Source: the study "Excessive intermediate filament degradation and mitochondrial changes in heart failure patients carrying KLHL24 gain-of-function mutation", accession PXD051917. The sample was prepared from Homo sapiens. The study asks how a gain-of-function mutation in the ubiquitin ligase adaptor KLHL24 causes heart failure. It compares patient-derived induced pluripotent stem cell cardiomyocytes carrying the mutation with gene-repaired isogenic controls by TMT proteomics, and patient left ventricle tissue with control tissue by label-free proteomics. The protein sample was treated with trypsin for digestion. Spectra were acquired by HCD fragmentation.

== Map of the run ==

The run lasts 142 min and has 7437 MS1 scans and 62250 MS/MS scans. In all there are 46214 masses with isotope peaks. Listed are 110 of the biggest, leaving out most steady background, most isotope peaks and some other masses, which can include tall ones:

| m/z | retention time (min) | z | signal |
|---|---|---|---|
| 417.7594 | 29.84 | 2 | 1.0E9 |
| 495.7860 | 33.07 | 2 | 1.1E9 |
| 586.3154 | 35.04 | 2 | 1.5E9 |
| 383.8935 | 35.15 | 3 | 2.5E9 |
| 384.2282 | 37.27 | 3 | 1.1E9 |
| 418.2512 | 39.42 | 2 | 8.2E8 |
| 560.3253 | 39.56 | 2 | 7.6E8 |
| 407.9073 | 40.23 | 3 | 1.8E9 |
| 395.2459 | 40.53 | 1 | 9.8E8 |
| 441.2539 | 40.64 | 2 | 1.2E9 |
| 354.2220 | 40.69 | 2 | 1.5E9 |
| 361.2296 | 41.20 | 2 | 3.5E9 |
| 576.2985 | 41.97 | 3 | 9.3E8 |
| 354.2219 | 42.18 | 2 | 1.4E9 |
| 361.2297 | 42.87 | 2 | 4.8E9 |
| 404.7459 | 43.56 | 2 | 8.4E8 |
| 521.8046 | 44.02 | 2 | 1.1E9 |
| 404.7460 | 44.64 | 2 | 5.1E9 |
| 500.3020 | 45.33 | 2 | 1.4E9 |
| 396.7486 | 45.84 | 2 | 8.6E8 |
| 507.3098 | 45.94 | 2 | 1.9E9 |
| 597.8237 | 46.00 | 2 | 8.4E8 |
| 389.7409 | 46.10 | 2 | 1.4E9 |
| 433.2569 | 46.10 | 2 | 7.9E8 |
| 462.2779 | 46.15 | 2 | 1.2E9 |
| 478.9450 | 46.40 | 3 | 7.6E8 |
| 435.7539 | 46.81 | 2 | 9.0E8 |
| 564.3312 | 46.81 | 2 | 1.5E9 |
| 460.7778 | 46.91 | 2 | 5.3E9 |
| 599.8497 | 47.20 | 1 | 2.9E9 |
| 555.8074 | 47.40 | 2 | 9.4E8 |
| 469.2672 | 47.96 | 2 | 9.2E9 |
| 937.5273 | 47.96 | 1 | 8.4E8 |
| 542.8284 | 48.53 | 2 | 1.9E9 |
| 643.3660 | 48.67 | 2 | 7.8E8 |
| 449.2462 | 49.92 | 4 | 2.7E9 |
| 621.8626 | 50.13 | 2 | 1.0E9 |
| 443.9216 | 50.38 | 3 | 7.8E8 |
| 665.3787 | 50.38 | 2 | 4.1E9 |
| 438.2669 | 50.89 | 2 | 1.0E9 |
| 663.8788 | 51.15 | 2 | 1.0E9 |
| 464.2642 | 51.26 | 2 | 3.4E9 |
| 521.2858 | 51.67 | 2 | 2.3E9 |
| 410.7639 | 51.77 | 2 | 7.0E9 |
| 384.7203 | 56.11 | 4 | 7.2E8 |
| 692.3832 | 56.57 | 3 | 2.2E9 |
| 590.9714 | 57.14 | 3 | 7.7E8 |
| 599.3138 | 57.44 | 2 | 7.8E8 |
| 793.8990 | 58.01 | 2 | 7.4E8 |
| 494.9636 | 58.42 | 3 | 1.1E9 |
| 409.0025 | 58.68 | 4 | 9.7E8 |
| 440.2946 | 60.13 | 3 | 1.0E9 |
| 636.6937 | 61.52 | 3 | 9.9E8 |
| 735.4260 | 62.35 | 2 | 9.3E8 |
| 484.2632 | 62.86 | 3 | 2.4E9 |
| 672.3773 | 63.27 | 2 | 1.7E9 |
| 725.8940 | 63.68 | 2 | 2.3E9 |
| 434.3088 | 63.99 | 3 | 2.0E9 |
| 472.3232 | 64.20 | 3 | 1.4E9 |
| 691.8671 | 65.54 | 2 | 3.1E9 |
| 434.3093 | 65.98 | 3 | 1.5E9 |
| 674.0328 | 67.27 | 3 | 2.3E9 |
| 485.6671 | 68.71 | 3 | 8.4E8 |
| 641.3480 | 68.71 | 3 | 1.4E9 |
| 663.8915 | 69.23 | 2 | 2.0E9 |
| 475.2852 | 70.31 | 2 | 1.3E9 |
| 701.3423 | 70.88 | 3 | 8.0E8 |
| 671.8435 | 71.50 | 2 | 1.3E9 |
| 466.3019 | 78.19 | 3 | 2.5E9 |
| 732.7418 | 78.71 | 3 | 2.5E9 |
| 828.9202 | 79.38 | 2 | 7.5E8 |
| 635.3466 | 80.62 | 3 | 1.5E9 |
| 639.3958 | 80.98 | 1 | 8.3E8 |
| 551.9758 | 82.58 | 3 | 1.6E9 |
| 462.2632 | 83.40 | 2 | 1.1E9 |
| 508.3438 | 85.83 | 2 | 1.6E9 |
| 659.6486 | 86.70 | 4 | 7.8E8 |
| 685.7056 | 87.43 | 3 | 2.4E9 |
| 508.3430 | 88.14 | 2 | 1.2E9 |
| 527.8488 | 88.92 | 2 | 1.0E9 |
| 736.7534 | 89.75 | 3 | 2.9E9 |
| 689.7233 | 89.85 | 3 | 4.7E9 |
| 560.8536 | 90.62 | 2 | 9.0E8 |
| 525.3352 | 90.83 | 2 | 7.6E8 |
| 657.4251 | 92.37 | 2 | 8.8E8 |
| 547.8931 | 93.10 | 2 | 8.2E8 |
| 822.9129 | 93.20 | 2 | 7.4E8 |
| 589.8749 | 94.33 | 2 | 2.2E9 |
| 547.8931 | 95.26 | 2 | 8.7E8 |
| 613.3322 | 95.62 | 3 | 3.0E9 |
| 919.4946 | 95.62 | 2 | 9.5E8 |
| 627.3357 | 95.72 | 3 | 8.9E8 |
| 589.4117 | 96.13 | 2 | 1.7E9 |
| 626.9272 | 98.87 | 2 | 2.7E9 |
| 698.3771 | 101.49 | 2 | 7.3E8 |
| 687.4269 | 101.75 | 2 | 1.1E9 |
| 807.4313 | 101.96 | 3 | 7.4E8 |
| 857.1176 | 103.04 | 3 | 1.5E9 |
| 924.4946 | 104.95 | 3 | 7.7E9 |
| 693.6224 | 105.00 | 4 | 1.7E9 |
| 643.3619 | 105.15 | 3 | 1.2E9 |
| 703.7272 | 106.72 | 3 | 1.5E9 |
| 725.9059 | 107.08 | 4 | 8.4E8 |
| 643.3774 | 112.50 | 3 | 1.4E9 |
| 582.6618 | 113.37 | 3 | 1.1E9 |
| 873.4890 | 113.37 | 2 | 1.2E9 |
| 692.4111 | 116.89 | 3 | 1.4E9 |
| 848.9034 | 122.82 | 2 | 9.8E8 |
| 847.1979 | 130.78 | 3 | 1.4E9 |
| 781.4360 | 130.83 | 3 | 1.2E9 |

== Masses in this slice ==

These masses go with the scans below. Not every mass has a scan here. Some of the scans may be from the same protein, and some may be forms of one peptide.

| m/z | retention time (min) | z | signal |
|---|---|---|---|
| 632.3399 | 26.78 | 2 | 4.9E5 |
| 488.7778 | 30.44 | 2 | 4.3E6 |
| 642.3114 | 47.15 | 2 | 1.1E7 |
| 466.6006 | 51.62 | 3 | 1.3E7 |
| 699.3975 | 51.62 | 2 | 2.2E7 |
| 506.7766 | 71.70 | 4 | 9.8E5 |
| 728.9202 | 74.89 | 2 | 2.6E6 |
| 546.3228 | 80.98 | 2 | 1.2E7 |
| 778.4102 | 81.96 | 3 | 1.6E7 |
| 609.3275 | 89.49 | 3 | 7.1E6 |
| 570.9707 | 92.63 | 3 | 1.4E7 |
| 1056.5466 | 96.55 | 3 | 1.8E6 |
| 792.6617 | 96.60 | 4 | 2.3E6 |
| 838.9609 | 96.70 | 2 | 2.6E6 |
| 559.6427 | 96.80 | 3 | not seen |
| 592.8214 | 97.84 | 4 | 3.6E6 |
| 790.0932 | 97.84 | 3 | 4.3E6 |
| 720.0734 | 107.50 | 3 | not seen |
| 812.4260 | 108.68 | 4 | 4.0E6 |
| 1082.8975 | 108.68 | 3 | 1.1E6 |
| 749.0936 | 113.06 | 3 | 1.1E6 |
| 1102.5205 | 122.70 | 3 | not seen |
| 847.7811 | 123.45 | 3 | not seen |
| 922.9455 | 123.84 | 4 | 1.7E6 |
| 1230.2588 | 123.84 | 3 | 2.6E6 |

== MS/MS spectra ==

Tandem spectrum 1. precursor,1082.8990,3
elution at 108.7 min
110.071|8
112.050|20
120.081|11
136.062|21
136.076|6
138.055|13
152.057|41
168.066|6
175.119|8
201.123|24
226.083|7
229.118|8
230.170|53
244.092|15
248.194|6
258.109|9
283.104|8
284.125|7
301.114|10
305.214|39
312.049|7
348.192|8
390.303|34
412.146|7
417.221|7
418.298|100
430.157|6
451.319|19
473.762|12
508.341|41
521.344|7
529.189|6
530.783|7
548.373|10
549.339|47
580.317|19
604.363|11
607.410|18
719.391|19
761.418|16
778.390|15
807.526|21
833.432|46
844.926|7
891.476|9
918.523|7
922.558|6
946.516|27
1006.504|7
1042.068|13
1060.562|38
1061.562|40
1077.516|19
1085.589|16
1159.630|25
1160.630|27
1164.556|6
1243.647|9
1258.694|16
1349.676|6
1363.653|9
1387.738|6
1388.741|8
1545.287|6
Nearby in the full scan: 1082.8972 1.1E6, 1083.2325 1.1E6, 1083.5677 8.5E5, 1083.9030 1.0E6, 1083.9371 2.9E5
ID: (tmtpro)-IMPDSNDSPPAEREPGEVVDSLVGK(tmtpro), strong
Matched peaks: 418.298 b1; 549.339 b2; 508.341 y2; 305.214 cleaved tag; 390.303 a1; 807.526 y5; 451.319 y1; 1077.516 b7; 607.410 y3; 1085.589 y18 2+; 761.418 b4; 1042.068 y17 2+; 1243.647 y21 2+; 284.125 int. EPG; 521.344 a2; 529.189 int. PDSND; 922.558 y6; 1164.556 b8; 1349.676 y23 2+

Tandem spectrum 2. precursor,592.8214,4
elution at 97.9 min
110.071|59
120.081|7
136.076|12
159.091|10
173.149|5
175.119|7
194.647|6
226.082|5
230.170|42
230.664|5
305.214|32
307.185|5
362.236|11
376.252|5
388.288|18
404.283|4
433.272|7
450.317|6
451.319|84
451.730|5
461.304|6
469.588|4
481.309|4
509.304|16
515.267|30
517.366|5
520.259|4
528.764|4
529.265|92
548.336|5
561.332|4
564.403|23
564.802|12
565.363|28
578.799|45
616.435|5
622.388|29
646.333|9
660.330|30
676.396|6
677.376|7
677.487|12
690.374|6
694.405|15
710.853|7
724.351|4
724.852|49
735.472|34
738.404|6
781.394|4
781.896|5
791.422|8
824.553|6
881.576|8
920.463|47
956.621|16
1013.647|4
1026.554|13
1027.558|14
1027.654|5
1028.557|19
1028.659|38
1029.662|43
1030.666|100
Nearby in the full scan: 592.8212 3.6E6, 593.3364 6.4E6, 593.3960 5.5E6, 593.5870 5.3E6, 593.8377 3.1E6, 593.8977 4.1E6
ID: (tmtpro)-QQETEHVYELLENK(tmtpro), very strong
Matched peaks: 529.265 b6 2+; 451.319 y1; 110.071 imm(H); 724.852 b9 2+; 920.463 b5; 578.799 b7 2+; 305.214 cleaved tag; 660.330 b8 2+; 565.363 y2; 694.405 y3; 136.076 imm(Y); 791.422 b4; 433.272 b1; 677.376 y3-NH3; 690.374 b3; 676.396 y3-H2O; 548.336 y2-NH3; 781.896 b10 2+ 13C; 781.394 b10 2+; 561.332 b2; 520.259 b6-H2O 2+

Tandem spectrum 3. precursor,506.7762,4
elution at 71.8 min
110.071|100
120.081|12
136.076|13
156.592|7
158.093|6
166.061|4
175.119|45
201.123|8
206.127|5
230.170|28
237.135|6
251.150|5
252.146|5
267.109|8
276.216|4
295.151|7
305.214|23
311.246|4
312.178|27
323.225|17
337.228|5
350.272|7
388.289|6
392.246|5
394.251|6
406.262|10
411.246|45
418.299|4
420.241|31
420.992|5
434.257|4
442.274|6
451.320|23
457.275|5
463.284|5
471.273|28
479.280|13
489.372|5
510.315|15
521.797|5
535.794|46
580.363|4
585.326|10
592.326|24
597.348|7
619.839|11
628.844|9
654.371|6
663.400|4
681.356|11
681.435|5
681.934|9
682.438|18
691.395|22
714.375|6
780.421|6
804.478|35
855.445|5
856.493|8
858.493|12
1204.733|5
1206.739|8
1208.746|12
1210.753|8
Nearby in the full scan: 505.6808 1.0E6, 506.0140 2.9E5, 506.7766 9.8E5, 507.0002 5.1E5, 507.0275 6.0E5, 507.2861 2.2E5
ID: (tmtpro)-TGEVLHEVSNGSVVHR, very strong
Matched peaks: 110.071 imm(H); 535.794 b7 2+; 411.246 y3; 175.119 y1; 804.478 b5; 471.273 b6 2+; 312.178 y2; 592.326 b3; 305.214 cleaved tag; 691.395 b4; 510.315 y4; 619.839 b9-H2O 2+; 406.262 b1; 585.326 b8 2+; 628.844 b9 2+; 267.109 int. HE; 597.348 y5; 295.151 y2-NH3; 156.592 y2 2+; 714.375 b11 2+; 654.371 y6; 158.093 y1-NH3; 237.135 int. VH; 251.150 int. LH; 855.445 y8; 206.127 y3 2+; 463.284 b2; 663.400 a4

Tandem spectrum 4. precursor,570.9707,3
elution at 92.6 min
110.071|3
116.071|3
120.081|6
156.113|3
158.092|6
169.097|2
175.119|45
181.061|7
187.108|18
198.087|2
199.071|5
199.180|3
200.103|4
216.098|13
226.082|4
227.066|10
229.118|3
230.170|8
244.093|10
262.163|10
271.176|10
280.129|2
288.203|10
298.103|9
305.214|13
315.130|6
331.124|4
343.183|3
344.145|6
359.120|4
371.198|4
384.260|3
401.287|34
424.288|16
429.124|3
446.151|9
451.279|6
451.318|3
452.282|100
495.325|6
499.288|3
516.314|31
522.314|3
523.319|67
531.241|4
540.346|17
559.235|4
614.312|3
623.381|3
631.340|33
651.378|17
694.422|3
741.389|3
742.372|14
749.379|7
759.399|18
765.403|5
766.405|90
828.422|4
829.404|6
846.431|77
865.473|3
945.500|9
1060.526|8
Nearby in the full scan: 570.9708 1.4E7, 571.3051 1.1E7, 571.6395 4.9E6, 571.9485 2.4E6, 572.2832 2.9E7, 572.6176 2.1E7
ID: (tmtpro)-FAQDVSQDDLIR, very strong
Matched peaks: 452.282 b1; 766.405 b4; 846.431 y7; 523.319 b2; 175.119 y1; 401.287 y3; 631.340 y5; 516.314 y4; 759.399 y6; 187.108 int. VS; 651.378 b3; 424.288 a1; 742.372 y6-NH3; 216.098 int. SQ; 305.214 cleaved tag; 244.093 int. QD; 271.176 y2-NH3; 288.203 y2; 945.500 y8; 446.151 int. SQDD; 1060.526 y9; 749.379 b4-NH3; 344.145 int. DDL; 120.081 imm(F); 495.325 a2; 315.130 int. AQD; 158.092 y1-NH3; 829.404 y7-NH3; 371.198 y6-H2O 2+; 359.120 int. QDD; 200.103 int. AQ; 331.124 int. SQD; 828.422 y7-H2O; 741.389 y6-H2O; 384.260 y3-NH3; 623.381 a3; 865.473 b5; 499.288 y4-NH3; 614.312 y5-NH3; 229.118 int. DL; 198.087 int. SQ-H2O; 169.097 int. VS-H2O

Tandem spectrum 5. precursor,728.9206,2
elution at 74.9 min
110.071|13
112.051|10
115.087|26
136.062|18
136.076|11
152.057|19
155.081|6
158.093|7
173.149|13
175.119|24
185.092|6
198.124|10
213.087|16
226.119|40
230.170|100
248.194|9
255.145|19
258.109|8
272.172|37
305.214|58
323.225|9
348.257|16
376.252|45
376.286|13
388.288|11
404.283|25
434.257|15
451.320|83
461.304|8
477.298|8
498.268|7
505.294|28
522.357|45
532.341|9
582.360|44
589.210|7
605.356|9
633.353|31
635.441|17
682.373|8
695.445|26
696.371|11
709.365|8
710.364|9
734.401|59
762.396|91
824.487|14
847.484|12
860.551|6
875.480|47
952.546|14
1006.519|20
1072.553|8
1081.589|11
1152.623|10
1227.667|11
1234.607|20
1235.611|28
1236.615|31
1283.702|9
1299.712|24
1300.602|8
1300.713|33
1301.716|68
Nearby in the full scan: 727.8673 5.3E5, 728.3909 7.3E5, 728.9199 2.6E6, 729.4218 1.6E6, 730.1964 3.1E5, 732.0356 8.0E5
ID: (tmtpro)-AEQEIMK(tmtpro), very strong
Matched peaks: 762.396 b4; 451.320 y1; 305.214 cleaved tag; 875.480 b5; 376.252 b1; 582.360 y2; 633.353 b3; 505.294 b2; 695.445 y3; 1006.519 b6; 348.257 a1; 952.546 y5; 824.487 y4; 847.484 a5; 1081.589 y6; 605.356 a3; 477.298 a2
Apparently also in the isolation window: (tmtpro)-VGASDPSDSSDPQIAK(tmtpro)/3 at m/z 728.05, with 461.304 b2; 522.357 y2; 532.341 b3; 635.441 y3; 734.401 b5; 860.551 y5

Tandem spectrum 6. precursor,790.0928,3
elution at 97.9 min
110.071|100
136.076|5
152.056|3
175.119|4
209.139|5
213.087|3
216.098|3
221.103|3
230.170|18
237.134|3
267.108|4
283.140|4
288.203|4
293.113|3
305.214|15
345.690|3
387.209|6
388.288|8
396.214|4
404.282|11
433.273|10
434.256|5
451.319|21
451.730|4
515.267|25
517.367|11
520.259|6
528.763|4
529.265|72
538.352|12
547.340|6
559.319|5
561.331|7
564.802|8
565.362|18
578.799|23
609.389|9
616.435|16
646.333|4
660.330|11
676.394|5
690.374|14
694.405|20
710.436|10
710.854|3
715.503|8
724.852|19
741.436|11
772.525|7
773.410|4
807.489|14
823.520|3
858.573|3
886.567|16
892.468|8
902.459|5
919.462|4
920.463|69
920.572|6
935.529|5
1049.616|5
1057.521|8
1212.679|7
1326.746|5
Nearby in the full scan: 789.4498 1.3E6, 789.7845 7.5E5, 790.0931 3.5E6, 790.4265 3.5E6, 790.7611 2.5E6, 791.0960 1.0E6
The same neutral mass as scan 2, in a different charge state and at about the same time. Recurring here: that scan's b5, b6 2+, b7 2+, b8 2+, b9 2+, y1, y2 and y3.
ID: (tmtpro)-QQETEHVYELLENK(tmtpro), very strong
Matched peaks: 110.071 imm(H); 529.265 b6 2+; 920.463 b5; 578.799 b7 2+; 451.319 y1; 694.405 y3; 724.852 b9 2+; 565.362 y2; 305.214 cleaved tag; 807.489 y4; 690.374 b3; 660.330 b8 2+; 433.273 b1; 892.468 a5; 1057.521 b6; 561.331 b2; 1212.679 y7; 920.572 y5; 520.259 b6-H2O 2+; 902.459 b12 2+; 1049.616 y6; 676.394 y3-H2O; 209.139 int. HV-CO; 136.076 imm(Y); 773.410 b4-H2O; 267.108 int. EH; 237.134 int. HV; 293.113 int. YE
Apparently also in the isolation window: (tmtpro)-VIVVGNPANTNC(cam)LTASK(tmtpro)/3 at m/z 789.45, with 517.367 b2; 538.352 y2; 609.389 y3; 616.435 b3; 710.436 y4; 715.503 b4; 772.525 b5; 823.520 y5; 886.567 b6

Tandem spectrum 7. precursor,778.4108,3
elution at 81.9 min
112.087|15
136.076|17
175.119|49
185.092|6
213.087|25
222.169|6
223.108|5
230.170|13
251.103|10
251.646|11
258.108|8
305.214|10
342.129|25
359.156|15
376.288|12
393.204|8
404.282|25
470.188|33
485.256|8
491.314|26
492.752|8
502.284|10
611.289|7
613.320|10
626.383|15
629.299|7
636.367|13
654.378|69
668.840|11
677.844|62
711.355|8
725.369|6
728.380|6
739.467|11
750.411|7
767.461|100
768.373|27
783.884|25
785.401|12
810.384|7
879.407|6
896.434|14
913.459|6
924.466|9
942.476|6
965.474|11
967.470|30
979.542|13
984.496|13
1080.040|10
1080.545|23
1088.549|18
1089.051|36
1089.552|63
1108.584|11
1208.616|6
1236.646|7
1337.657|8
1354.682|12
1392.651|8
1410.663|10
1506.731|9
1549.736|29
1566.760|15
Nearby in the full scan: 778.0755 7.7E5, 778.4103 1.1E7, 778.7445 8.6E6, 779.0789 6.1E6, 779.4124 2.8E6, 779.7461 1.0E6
ID: (tmtpro)-VSYIPDEQIAQGPENGRR, very strong
Matched peaks: 767.461 b4; 654.378 b3; 677.844 y12 2+; 175.119 y1; 470.188 int. PDEQ; 967.470 y9-NH3; 1549.736 y14-NH3; 768.373 y7-NH3; 491.314 b2; 342.129 int. PDE; 783.884 y14 2+; 404.282 b1; 213.087 int. PD; 1080.545 y10-NH3; 136.076 imm(Y); 112.087 imm(R-NH3); 1566.760 y14; 626.383 a3; 896.434 y8-NH3; 984.496 y9; 636.367 b3-H2O; 979.542 b6; 376.288 a1; 1354.682 y12; 785.401 y7; 1108.584 b7; 251.646 y4 2+; 668.840 y12-H2O 2+; 739.467 a4; 965.474 y17 2+; 613.320 y11 2+; 502.284 y4; 251.103 int. SY; 305.214 cleaved tag; 711.355 y6-NH3; 485.256 y4-NH3; 492.752 y9 2+; 393.204 y7 2+; 1337.657 y12-NH3; 258.108 int. EQ; 1236.646 b8; 913.459 y8; 728.380 y6; 185.092 int. PD-CO; 1208.616 y11-NH3; 223.108 int. SY-CO

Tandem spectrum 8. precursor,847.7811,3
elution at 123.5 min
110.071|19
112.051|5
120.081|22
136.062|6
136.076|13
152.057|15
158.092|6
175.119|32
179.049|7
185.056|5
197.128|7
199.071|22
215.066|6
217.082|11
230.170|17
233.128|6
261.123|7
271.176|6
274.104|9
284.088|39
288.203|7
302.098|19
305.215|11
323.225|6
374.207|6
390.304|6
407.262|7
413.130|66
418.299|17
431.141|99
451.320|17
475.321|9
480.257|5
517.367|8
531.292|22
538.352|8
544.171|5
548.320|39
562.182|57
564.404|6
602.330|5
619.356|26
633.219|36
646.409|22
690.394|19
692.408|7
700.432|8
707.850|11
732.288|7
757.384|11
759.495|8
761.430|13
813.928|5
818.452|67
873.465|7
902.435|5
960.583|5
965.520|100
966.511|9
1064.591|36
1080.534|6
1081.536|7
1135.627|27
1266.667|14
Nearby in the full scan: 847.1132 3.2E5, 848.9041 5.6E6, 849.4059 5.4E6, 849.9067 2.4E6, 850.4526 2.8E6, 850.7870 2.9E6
ID: (tmtpro)-GLPQLFC(cam)SSSC(cam)LTTFSK(tmtpro), strong
Matched peaks: 120.081 imm(F); 451.320 y1; 305.215 cleaved tag; 475.321 b2; 538.352 y2; 700.432 b4; 960.583 b6

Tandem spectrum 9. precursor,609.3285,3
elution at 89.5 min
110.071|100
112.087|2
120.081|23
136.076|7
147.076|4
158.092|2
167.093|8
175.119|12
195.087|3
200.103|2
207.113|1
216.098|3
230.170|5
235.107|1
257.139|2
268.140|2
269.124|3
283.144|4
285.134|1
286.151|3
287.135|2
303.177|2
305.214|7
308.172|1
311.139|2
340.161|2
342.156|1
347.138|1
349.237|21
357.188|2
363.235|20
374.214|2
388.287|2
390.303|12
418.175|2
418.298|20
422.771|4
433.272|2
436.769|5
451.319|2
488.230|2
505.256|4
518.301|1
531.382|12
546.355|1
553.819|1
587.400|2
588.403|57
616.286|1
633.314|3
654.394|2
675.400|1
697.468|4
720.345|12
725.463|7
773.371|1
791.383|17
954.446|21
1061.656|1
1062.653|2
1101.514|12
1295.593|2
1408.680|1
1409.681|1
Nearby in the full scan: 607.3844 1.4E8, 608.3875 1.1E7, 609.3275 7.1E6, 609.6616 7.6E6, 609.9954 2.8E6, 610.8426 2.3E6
ID: (tmtpro)-IIGHFYASQMAQR, very strong
Matched peaks: 110.071 imm(H); 588.403 b3; 120.081 imm(F); 954.446 y8; 363.235 b4 2+; 418.298 b1; 791.383 y7; 1101.514 y9; 175.119 y1; 390.303 a1; 720.345 y6; 531.382 b2; 167.093 int. GH-CO; 725.463 b4; 305.214 cleaved tag; 136.076 imm(Y); 436.769 b5 2+; 283.144 int. FY-CO; 697.468 a4; 505.256 y4; 286.151 y2-NH3; 269.124 int. ASQ-H2O; 216.098 int. SQ; 195.087 int. GH; 633.314 y5; 374.214 y3; 1295.593 y11; 158.092 y1-NH3; 112.087 imm(R-NH3); 257.139 int. HF-CO; 287.135 int. ASQ; 357.188 y3-NH3; 418.175 int. ASQM; 311.139 int. FY; 303.177 y2; 488.230 y4-NH3; 200.103 int. AQ; 285.134 int. HF; 553.819 b7 2+; 347.138 int. SQM; 235.107 int. YA; 518.301 b6 2+; 773.371 y7-H2O; 207.113 int. YA-CO; 616.286 y5-NH3; 342.156 int. GHF; 1409.681 y12 13C; 308.172 int. IGH; 1408.680 y12

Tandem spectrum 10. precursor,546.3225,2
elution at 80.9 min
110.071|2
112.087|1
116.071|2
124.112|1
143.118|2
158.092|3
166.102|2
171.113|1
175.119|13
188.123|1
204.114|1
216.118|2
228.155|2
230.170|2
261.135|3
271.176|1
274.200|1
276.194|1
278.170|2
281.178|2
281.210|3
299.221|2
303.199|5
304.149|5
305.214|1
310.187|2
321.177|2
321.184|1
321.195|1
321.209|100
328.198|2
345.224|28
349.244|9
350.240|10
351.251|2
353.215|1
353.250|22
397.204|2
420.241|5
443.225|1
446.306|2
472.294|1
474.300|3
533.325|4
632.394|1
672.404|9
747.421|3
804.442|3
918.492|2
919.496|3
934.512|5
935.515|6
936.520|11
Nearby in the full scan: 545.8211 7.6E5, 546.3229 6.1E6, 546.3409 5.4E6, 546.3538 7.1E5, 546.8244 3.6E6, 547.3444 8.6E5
ID: (tmtpro)-DLEAALR, very weak
Matched peaks: 175.119 y1; 672.404 y6; 420.241 b1; 533.325 b2; 158.092 y1-NH3; 804.442 b5; 112.087 imm(R-NH3); 305.214 cleaved tag; 271.176 y2-NH3

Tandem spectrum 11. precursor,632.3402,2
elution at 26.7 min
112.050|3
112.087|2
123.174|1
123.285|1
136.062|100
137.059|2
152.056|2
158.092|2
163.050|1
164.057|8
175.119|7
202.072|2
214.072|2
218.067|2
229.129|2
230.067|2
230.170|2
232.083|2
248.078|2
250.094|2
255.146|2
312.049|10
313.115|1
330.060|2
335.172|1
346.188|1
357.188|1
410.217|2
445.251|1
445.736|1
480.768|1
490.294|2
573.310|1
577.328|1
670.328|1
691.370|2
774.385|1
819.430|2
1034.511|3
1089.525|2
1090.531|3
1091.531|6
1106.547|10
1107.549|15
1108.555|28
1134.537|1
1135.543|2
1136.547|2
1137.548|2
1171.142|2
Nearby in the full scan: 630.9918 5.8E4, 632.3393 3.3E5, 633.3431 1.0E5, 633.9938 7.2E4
ID: (tmtpro)-GQSNQAQAR, strong
Matched peaks: 175.119 y1; 158.092 y1-NH3; 691.370 b4; 229.129 y2-NH3; 490.294 b2; 819.430 b5; 112.087 imm(R-NH3); 670.328 y6-NH3; 577.328 b3; 445.251 y4; 774.385 y7; 573.310 y5; 357.188 y3-NH3

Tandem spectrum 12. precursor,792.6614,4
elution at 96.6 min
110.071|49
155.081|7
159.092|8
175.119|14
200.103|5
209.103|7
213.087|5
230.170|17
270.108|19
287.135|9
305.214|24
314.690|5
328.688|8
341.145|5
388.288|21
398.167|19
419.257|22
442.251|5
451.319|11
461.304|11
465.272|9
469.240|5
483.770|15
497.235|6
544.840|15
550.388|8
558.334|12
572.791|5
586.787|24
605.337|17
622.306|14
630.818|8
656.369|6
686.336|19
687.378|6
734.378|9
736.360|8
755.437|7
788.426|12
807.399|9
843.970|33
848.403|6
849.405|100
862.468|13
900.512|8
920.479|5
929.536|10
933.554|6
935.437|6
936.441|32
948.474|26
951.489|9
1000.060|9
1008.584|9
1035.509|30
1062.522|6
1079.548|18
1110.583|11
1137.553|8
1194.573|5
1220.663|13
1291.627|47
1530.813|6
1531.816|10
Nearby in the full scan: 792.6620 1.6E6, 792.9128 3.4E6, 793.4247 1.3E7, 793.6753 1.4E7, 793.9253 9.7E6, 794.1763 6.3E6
ID: (tmtpro)-NWEDVPGDQVK(tmtpro)PDQYTEALAQR, very strong
Matched peaks: 849.405 b4; 1291.627 y11; 948.474 b5; 305.214 cleaved tag; 419.257 b1; 398.167 int. PGDQ; 270.108 int. PGD; 1079.548 y9; 605.337 b2; 175.119 y1; 862.468 y12 2+; 788.426 y7; 558.334 y5; 1110.583 y17 2+; 929.536 int. PGDQVK(tmtpro); 734.378 b3; 951.489 y8; 159.092 imm(W); 687.378 y6; 497.235 int. PGDQV; 1062.522 y9-NH3; 1194.573 y10; 341.145 int. PDQ; 920.479 a5
Apparently also in the isolation window: (tmtpro)-MEGGGAEVHAQLPSLEGDLRGPDVK(tmtpro)/4 at m/z 793.42, with 451.319 y1; 550.388 y2; 736.360 b5; 807.399 b6; 936.441 b7; 1035.509 b8

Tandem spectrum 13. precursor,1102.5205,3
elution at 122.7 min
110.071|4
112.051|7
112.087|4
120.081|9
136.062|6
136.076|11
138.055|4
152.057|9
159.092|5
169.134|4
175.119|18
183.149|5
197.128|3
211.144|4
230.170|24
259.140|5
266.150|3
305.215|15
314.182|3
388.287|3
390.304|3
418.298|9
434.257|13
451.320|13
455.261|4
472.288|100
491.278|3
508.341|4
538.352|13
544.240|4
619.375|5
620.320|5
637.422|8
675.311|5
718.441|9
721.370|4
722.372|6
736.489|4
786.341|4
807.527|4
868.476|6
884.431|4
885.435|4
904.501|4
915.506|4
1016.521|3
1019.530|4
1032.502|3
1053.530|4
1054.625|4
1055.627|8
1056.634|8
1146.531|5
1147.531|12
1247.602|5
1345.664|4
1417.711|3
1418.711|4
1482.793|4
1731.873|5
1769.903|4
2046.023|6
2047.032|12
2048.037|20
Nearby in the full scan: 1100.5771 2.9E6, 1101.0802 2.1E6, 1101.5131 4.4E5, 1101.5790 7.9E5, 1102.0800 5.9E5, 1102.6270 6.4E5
ID: no reliable match

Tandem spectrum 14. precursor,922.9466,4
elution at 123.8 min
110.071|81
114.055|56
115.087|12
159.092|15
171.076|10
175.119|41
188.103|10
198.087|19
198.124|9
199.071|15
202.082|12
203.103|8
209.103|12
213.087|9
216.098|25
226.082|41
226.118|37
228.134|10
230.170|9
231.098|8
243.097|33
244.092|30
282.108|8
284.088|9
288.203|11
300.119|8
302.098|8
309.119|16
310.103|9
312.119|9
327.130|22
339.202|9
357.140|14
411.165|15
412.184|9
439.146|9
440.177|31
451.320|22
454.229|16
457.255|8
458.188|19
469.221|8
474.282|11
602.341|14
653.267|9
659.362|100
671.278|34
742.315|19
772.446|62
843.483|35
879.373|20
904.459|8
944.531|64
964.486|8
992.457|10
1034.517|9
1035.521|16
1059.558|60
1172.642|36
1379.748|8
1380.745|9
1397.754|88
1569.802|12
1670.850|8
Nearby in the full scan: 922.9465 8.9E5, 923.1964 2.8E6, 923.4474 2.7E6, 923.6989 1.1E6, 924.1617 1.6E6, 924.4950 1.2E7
ID: (ac)-AENTEGDLNSNLLHAPYHTGDPQLDTAIGQWLR, very strong
Matched peaks: 659.362 y5; 1397.754 y12; 110.071 imm(H); 944.531 y8; 772.446 y6; 1059.558 y9; 114.055 b1; 175.119 y1; 226.082 int. EN-H2O; 226.118 int. PQ; 1172.642 y10; 843.483 y7; 671.278 int. PYHTGD; 243.097 b2; 440.177 b4-H2O; 244.092 int. EN; 216.098 int. NT; 458.188 b4; 198.087 int. NT-H2O; 454.229 int. DPQL; 411.165 int. HTGD; 159.092 imm(W); 357.140 b3; 602.341 y4; 209.103 int. HA; 1569.802 y14; 202.082 int. NS; 288.203 y2; 474.282 y3; 188.103 int. NT-CO; 228.134 int. LN; 198.124 int. PQ-CO; 213.087 int. DP; 1380.745 y12-H2O 13C; 1034.517 y18 2+; 284.088 int. EGD-H2O; 339.202 int. PQL; 1379.748 y12-H2O; 302.098 int. EGD; 457.255 y3-NH3; 231.098 int. TE; 904.459 y16 2+; 1670.850 y15; 203.103 int. TE-CO; 469.221 int. HAPY

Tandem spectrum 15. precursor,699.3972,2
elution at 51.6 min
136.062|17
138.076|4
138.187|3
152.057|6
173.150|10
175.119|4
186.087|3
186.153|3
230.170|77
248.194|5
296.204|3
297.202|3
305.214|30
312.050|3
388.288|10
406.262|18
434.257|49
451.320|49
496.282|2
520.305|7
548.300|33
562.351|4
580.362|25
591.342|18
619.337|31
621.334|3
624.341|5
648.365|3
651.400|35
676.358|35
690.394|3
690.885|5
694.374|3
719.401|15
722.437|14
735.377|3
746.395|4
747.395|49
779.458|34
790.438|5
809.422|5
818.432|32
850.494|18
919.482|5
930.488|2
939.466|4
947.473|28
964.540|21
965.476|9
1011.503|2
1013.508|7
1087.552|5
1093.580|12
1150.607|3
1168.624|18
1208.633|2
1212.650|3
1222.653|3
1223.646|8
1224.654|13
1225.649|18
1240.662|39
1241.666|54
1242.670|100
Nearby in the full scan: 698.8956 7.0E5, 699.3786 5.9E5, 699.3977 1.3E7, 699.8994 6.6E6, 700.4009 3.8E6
ID: (tmtpro)-ENAGAAEK(tmtpro), very strong
Matched peaks: 451.320 y1; 434.257 b1; 747.395 b5; 676.358 b4; 651.400 y3; 779.458 y5; 548.300 b2; 818.432 b6; 619.337 b3; 305.214 cleaved tag; 947.473 b7; 580.362 y2; 964.540 y7; 591.342 a3; 850.494 y6; 406.262 a1; 719.401 a5; 722.437 y4; 520.305 a2; 690.885 precursor-NH3 2+; 919.482 a7; 790.438 a6; 562.351 y2-H2O; 690.394 precursor-H2O 2+; 186.087 int. NA; 648.365 a4

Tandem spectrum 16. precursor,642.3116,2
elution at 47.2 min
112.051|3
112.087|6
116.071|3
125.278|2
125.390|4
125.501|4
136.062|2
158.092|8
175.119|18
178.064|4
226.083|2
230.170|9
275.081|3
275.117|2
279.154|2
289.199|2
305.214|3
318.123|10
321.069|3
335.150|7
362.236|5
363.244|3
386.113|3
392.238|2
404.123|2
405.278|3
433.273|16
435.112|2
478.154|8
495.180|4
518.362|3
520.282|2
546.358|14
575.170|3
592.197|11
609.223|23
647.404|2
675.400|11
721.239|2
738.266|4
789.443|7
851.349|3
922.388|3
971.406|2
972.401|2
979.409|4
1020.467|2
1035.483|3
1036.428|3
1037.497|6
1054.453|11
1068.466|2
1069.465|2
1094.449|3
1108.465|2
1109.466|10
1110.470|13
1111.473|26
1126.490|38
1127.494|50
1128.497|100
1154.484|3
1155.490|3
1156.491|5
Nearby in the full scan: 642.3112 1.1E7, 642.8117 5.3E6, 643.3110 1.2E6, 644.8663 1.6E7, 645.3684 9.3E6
ID: (tmtpro)-GAIENC(cam)C(cam)R, very strong
Matched peaks: 609.223 y4; 175.119 y1; 433.273 b2; 546.358 b3; 675.400 b4; 592.197 y4-NH3; 318.123 y2-NH3; 478.154 y3-NH3; 158.092 y1-NH3; 335.150 y2; 789.443 b5; 112.087 imm(R-NH3); 362.236 b1; 738.266 y5; 495.180 y3; 305.214 cleaved tag; 922.388 y7; 851.349 y6; 386.113 int. ENC(cam)-H2O; 518.362 a3; 405.278 a2; 404.123 int. ENC(cam); 721.239 y5-NH3; 647.404 a4; 435.112 int. NC(cam)C(cam)

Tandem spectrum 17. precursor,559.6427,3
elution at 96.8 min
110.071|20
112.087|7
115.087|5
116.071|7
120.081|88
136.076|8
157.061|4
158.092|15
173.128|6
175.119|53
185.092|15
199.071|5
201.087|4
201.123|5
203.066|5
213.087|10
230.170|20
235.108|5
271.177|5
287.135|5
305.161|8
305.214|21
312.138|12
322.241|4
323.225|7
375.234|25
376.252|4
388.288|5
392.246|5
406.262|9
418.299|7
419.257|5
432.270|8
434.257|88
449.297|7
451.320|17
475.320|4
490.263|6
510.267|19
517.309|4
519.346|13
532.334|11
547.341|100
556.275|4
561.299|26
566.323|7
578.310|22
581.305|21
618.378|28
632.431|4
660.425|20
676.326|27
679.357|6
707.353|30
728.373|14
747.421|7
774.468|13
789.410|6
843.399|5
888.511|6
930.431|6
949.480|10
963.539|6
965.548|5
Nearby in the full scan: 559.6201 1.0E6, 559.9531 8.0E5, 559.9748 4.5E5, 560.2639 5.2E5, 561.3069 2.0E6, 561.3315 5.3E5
ID: (tmtpro)-ELINNLDADSLR, very strong
Matched peaks: 547.341 b2; 434.257 b1; 175.119 y1; 676.326 y6; 561.299 y5; 375.234 y3; 305.214 cleaved tag; 660.425 b3; 158.092 y1-NH3; 774.468 b4; 519.346 a2; 406.262 a1; 112.087 imm(R-NH3); 490.263 y4; 173.128 int. SL-CO; 888.511 b5; 789.410 y7; 203.066 int. DS; 271.177 y2-NH3; 201.123 int. SL; 632.431 a3
Apparently also in the isolation window: (tmtpro)-ELAESDFASTFR/3 at m/z 559.62, with 510.267 y4; 581.305 y5; 618.378 b3; 728.373 y6; 747.421 b4; 843.399 y7; 930.431 y8; 949.480 b6

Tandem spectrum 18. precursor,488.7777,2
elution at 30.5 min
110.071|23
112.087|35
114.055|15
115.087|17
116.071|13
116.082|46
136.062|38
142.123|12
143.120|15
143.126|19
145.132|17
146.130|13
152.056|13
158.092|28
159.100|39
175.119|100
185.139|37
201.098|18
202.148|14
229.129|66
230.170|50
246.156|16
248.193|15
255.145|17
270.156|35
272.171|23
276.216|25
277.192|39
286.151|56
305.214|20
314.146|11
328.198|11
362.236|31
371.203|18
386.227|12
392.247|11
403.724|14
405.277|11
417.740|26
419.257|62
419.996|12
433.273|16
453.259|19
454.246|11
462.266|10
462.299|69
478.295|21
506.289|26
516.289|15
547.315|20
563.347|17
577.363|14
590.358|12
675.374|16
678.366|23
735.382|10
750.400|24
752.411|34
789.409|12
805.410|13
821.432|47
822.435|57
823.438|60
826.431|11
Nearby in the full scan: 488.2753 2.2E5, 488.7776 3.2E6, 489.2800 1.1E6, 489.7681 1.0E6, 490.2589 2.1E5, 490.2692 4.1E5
ID: none found

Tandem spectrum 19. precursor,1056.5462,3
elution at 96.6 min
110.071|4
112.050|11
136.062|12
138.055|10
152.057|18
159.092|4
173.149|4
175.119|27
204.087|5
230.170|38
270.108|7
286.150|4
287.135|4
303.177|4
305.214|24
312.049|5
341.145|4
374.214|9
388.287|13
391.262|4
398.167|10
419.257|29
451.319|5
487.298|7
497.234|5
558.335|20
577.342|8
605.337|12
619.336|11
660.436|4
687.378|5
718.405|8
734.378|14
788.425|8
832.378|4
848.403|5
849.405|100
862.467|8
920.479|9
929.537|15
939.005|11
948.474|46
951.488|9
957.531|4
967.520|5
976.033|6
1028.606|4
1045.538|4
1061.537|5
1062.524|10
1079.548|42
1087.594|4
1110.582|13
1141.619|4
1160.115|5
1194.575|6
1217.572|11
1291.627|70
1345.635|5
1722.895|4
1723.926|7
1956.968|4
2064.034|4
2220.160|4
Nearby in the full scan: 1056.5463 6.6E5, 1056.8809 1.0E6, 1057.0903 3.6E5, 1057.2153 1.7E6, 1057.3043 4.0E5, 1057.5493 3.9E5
The same neutral mass as scan 12, at another charge and at about the same time. Shared peaks include that scan's y6, y7, y8, y9, y10, y11, y12 2+ and y17 2+.
ID: (tmtpro)-NWEDVPGDQVK(tmtpro)PDQYTEALAQR, very strong
Matched peaks: 849.405 b4; 1291.627 y11; 948.474 b5; 1079.548 y9; 419.257 b1; 175.119 y1; 305.214 cleaved tag; 558.335 y5; 929.537 int. PGDQVK(tmtpro); 734.378 b3; 1110.582 y17 2+; 605.337 b2; 1217.572 b8; 939.005 b11 2+; 398.167 int. PGDQ; 1062.524 y9-NH3; 374.214 y3; 920.479 a5; 951.488 y8; 788.425 y7; 862.467 y12 2+; 577.342 a2; 1723.926 y12; 270.108 int. PGD; 487.298 y4; 976.033 y14 2+; 1194.575 y10; 1160.115 y18 2+; 687.378 y6; 497.234 int. PGDQV; 1345.635 b9; 1061.537 y9-H2O; 967.520 y14-NH3 2+; 303.177 y2; 2220.160 y17; 391.262 a1; 660.436 int. QVK(tmtpro); 341.145 int. PDQ; 286.150 y2-NH3; 159.092 imm(W); 832.378 b4-NH3

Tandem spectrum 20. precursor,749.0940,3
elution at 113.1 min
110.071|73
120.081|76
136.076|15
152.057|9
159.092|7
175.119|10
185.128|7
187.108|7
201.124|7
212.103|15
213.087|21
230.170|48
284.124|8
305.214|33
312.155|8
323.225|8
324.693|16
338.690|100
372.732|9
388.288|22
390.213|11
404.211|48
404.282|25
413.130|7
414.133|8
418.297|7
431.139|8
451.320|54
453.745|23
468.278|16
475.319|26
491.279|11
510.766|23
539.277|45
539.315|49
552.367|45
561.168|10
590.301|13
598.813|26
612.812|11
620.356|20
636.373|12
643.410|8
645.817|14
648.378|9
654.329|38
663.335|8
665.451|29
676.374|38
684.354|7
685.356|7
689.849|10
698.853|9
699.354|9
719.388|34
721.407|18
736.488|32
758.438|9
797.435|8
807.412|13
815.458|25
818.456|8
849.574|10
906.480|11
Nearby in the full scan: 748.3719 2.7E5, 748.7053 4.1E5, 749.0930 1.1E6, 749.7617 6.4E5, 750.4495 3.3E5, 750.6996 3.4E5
ID: (tmtpro)-YAHMVNGFTALALTK(tmtpro), very strong
Matched peaks: 338.690 b3 2+; 120.081 imm(F); 110.071 imm(H); 451.320 y1; 539.315 b2; 404.211 b4 2+; 552.367 y2; 539.277 b7 2+; 676.374 b3; 654.329 b9-H2O 2+; 305.214 cleaved tag; 736.488 y4; 665.451 y3; 453.745 b5 2+; 510.766 b6 2+; 468.278 b1; 136.076 imm(Y); 807.412 b4; 906.480 b5; 612.812 b8 2+; 849.574 y5; 689.849 b10-H2O 2+; 699.354 b10 2+ 13C; 648.378 a3; 698.853 b10 2+; 663.335 b9 2+; 185.128 int. AL

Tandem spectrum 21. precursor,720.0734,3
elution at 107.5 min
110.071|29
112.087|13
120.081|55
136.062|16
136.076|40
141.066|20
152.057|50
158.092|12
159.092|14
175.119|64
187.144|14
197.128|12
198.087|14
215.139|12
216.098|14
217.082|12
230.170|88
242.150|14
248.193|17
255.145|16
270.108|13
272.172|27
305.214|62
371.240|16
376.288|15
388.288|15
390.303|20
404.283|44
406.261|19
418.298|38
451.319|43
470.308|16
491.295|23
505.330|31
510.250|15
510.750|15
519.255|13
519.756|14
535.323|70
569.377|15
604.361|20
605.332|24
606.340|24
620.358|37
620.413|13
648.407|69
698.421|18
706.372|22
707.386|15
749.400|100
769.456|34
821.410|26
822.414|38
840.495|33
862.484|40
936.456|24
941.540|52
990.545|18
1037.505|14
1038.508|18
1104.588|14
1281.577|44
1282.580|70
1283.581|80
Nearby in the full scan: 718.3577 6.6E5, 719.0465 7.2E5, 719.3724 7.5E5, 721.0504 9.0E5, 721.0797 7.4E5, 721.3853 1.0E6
ID: (tmtpro)-TVN(deam)ELQNLTAAEVVVPR, very strong
Matched peaks: 749.400 b4; 175.119 y1; 305.214 cleaved tag; 941.540 y9; 862.484 b5; 620.358 b3; 769.456 y7; 840.495 y8; 505.330 b2; 272.172 y2; 406.261 b1; 698.421 y6; 990.545 b6; 470.308 y4; 255.145 y2-NH3; 371.240 y3; 569.377 y5; 1104.588 b7; 112.087 imm(R-NH3); 158.092 y1-NH3

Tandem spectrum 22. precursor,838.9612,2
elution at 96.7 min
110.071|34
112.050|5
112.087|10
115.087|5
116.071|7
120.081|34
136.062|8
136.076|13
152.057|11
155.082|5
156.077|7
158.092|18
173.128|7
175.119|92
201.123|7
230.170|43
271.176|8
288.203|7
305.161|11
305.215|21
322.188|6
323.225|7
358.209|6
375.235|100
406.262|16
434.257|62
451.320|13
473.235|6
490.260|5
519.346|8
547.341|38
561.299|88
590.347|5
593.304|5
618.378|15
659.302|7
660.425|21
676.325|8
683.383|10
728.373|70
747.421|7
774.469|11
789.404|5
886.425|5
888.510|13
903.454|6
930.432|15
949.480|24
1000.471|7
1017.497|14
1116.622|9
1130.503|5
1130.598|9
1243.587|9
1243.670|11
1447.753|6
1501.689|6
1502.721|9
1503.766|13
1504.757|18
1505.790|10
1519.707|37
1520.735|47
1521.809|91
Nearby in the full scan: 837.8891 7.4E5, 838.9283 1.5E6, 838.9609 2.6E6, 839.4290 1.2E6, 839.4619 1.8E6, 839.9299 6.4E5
Same neutral mass as scan 17, at another charge and at about the same time. Recurring here: that scan's b4, b5, y1, y3, y4, y5, y6 and y7.
ID: (tmtpro)-ELINNLDADSLR, very strong
Matched peaks: 375.235 y3; 175.119 y1; 561.299 y5; 434.257 b1; 547.341 b2; 305.215 cleaved tag; 660.425 b3; 158.092 y1-NH3; 406.262 a1; 1017.497 y9; 888.510 b5; 774.469 b4; 1243.670 y11; 112.087 imm(R-NH3); 1116.622 b7; 676.325 y6; 519.346 a2; 271.176 y2-NH3; 288.203 y2; 173.128 int. SL-CO; 1000.471 y9-NH3; 201.123 int. SL; 659.302 y6-NH3; 903.454 y8; 358.209 y3-NH3; 473.235 y4-NH3; 886.425 y8-NH3; 789.404 y7; 490.260 y4
Apparently also in the isolation window: (tmtpro)-ELAESDFASTFR/2 at m/z 838.93, with 322.188 y2; 618.378 b3; 728.373 y6; 747.421 b4; 930.432 y8; 949.480 b6; 1130.503 y10; 1243.587 y11

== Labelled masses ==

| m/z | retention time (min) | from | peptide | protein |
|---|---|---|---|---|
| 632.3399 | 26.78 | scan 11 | (tmtpro)-GQSNQAQAR | IGF2BP1 |
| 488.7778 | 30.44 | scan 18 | unknown | - |
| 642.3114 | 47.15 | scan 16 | (tmtpro)-GAIENC(cam)C(cam)R | IGF2BP1 |
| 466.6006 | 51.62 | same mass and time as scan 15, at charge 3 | (tmtpro)-ENAGAAEK(tmtpro) | IGF2BP1 (or a close relative) |
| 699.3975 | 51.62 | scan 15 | (tmtpro)-ENAGAAEK(tmtpro) | IGF2BP1 (or a close relative) |
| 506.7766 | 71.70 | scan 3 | (tmtpro)-TGEVLHEVSNGSVVHR | ZMYM3 |
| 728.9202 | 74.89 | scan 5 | (tmtpro)-AEQEIMK(tmtpro) | IGF2BP1 |
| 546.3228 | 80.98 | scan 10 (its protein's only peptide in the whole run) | (tmtpro)-DLEAALR (only a guess) | P3H2, if the peptide is right (rests on one peptide) |
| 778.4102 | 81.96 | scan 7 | (tmtpro)-VSYIPDEQIAQGPENGRR | IGF2BP1 |
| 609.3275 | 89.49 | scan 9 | (tmtpro)-IIGHFYASQMAQR | IGF2BP1 |
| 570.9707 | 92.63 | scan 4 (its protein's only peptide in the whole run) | (tmtpro)-FAQDVSQDDLIR | SNF8 (rests on one peptide) |
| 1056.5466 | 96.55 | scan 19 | (tmtpro)-NWEDVPGDQVK(tmtpro)PDQYTEALAQR | PDE4DIP |
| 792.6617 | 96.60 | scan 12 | (tmtpro)-NWEDVPGDQVK(tmtpro)PDQYTEALAQR | PDE4DIP |
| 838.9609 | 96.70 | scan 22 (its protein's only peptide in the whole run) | (tmtpro)-ELINNLDADSLR | SRBD1 (rests on one peptide) |
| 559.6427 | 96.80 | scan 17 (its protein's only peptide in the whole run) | (tmtpro)-ELINNLDADSLR | SRBD1 (rests on one peptide) |
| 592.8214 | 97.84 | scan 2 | (tmtpro)-QQETEHVYELLENK(tmtpro) | PDE4DIP |
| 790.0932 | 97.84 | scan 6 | (tmtpro)-QQETEHVYELLENK(tmtpro) | PDE4DIP |
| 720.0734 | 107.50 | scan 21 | (tmtpro)-TVN(deam)ELQNLTAAEVVVPR | IGF2BP1 |
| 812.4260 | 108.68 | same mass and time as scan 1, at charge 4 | (tmtpro)-IMPDSNDSPPAEREPGEVVDSLVGK(tmtpro) | SPIN1 |
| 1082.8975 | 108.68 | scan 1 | (tmtpro)-IMPDSNDSPPAEREPGEVVDSLVGK(tmtpro) | SPIN1 |
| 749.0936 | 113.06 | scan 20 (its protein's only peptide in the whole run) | (tmtpro)-YAHMVNGFTALALTK(tmtpro) | ADSS1 (rests on one peptide) |
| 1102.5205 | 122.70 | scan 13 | unknown | - |
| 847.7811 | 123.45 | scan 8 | (tmtpro)-GLPQLFC(cam)SSSC(cam)LTTFSK(tmtpro) | ZMYM3 |
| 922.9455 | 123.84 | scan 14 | (ac)-AENTEGDLNSNLLHAPYHTGDPQLDTAIGQWLR | PGM2L1 |
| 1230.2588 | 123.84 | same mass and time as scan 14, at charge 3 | (ac)-AENTEGDLNSNLLHAPYHTGDPQLDTAIGQWLR | PGM2L1 |

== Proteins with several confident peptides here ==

- Scans 2, 6, 12 and 19: 2 peptides of Myomegalin (PDE4DIP, Q5VU43). These scans cover residues 95-108 and 150-171 of its 2346 residues.
- Scans 3 and 8: 2 peptides of Zinc finger MYM-type protein 3 (ZMYM3, Q14202). These scans cover residues 329-345 and 415-430 of its 1370 residues.
- Scans 5, 7, 9, 11, 15, 16 and 21: 7 peptides of Insulin-like growth factor 2 mRNA-binding protein 1 (IGF2BP1, Q9NZI8). These scans cover residues 151-168, 235-242, 331-345, 509-525, 539-551 and 567-575 of its 577 residues. 1 of the peptides could also come from a close relative.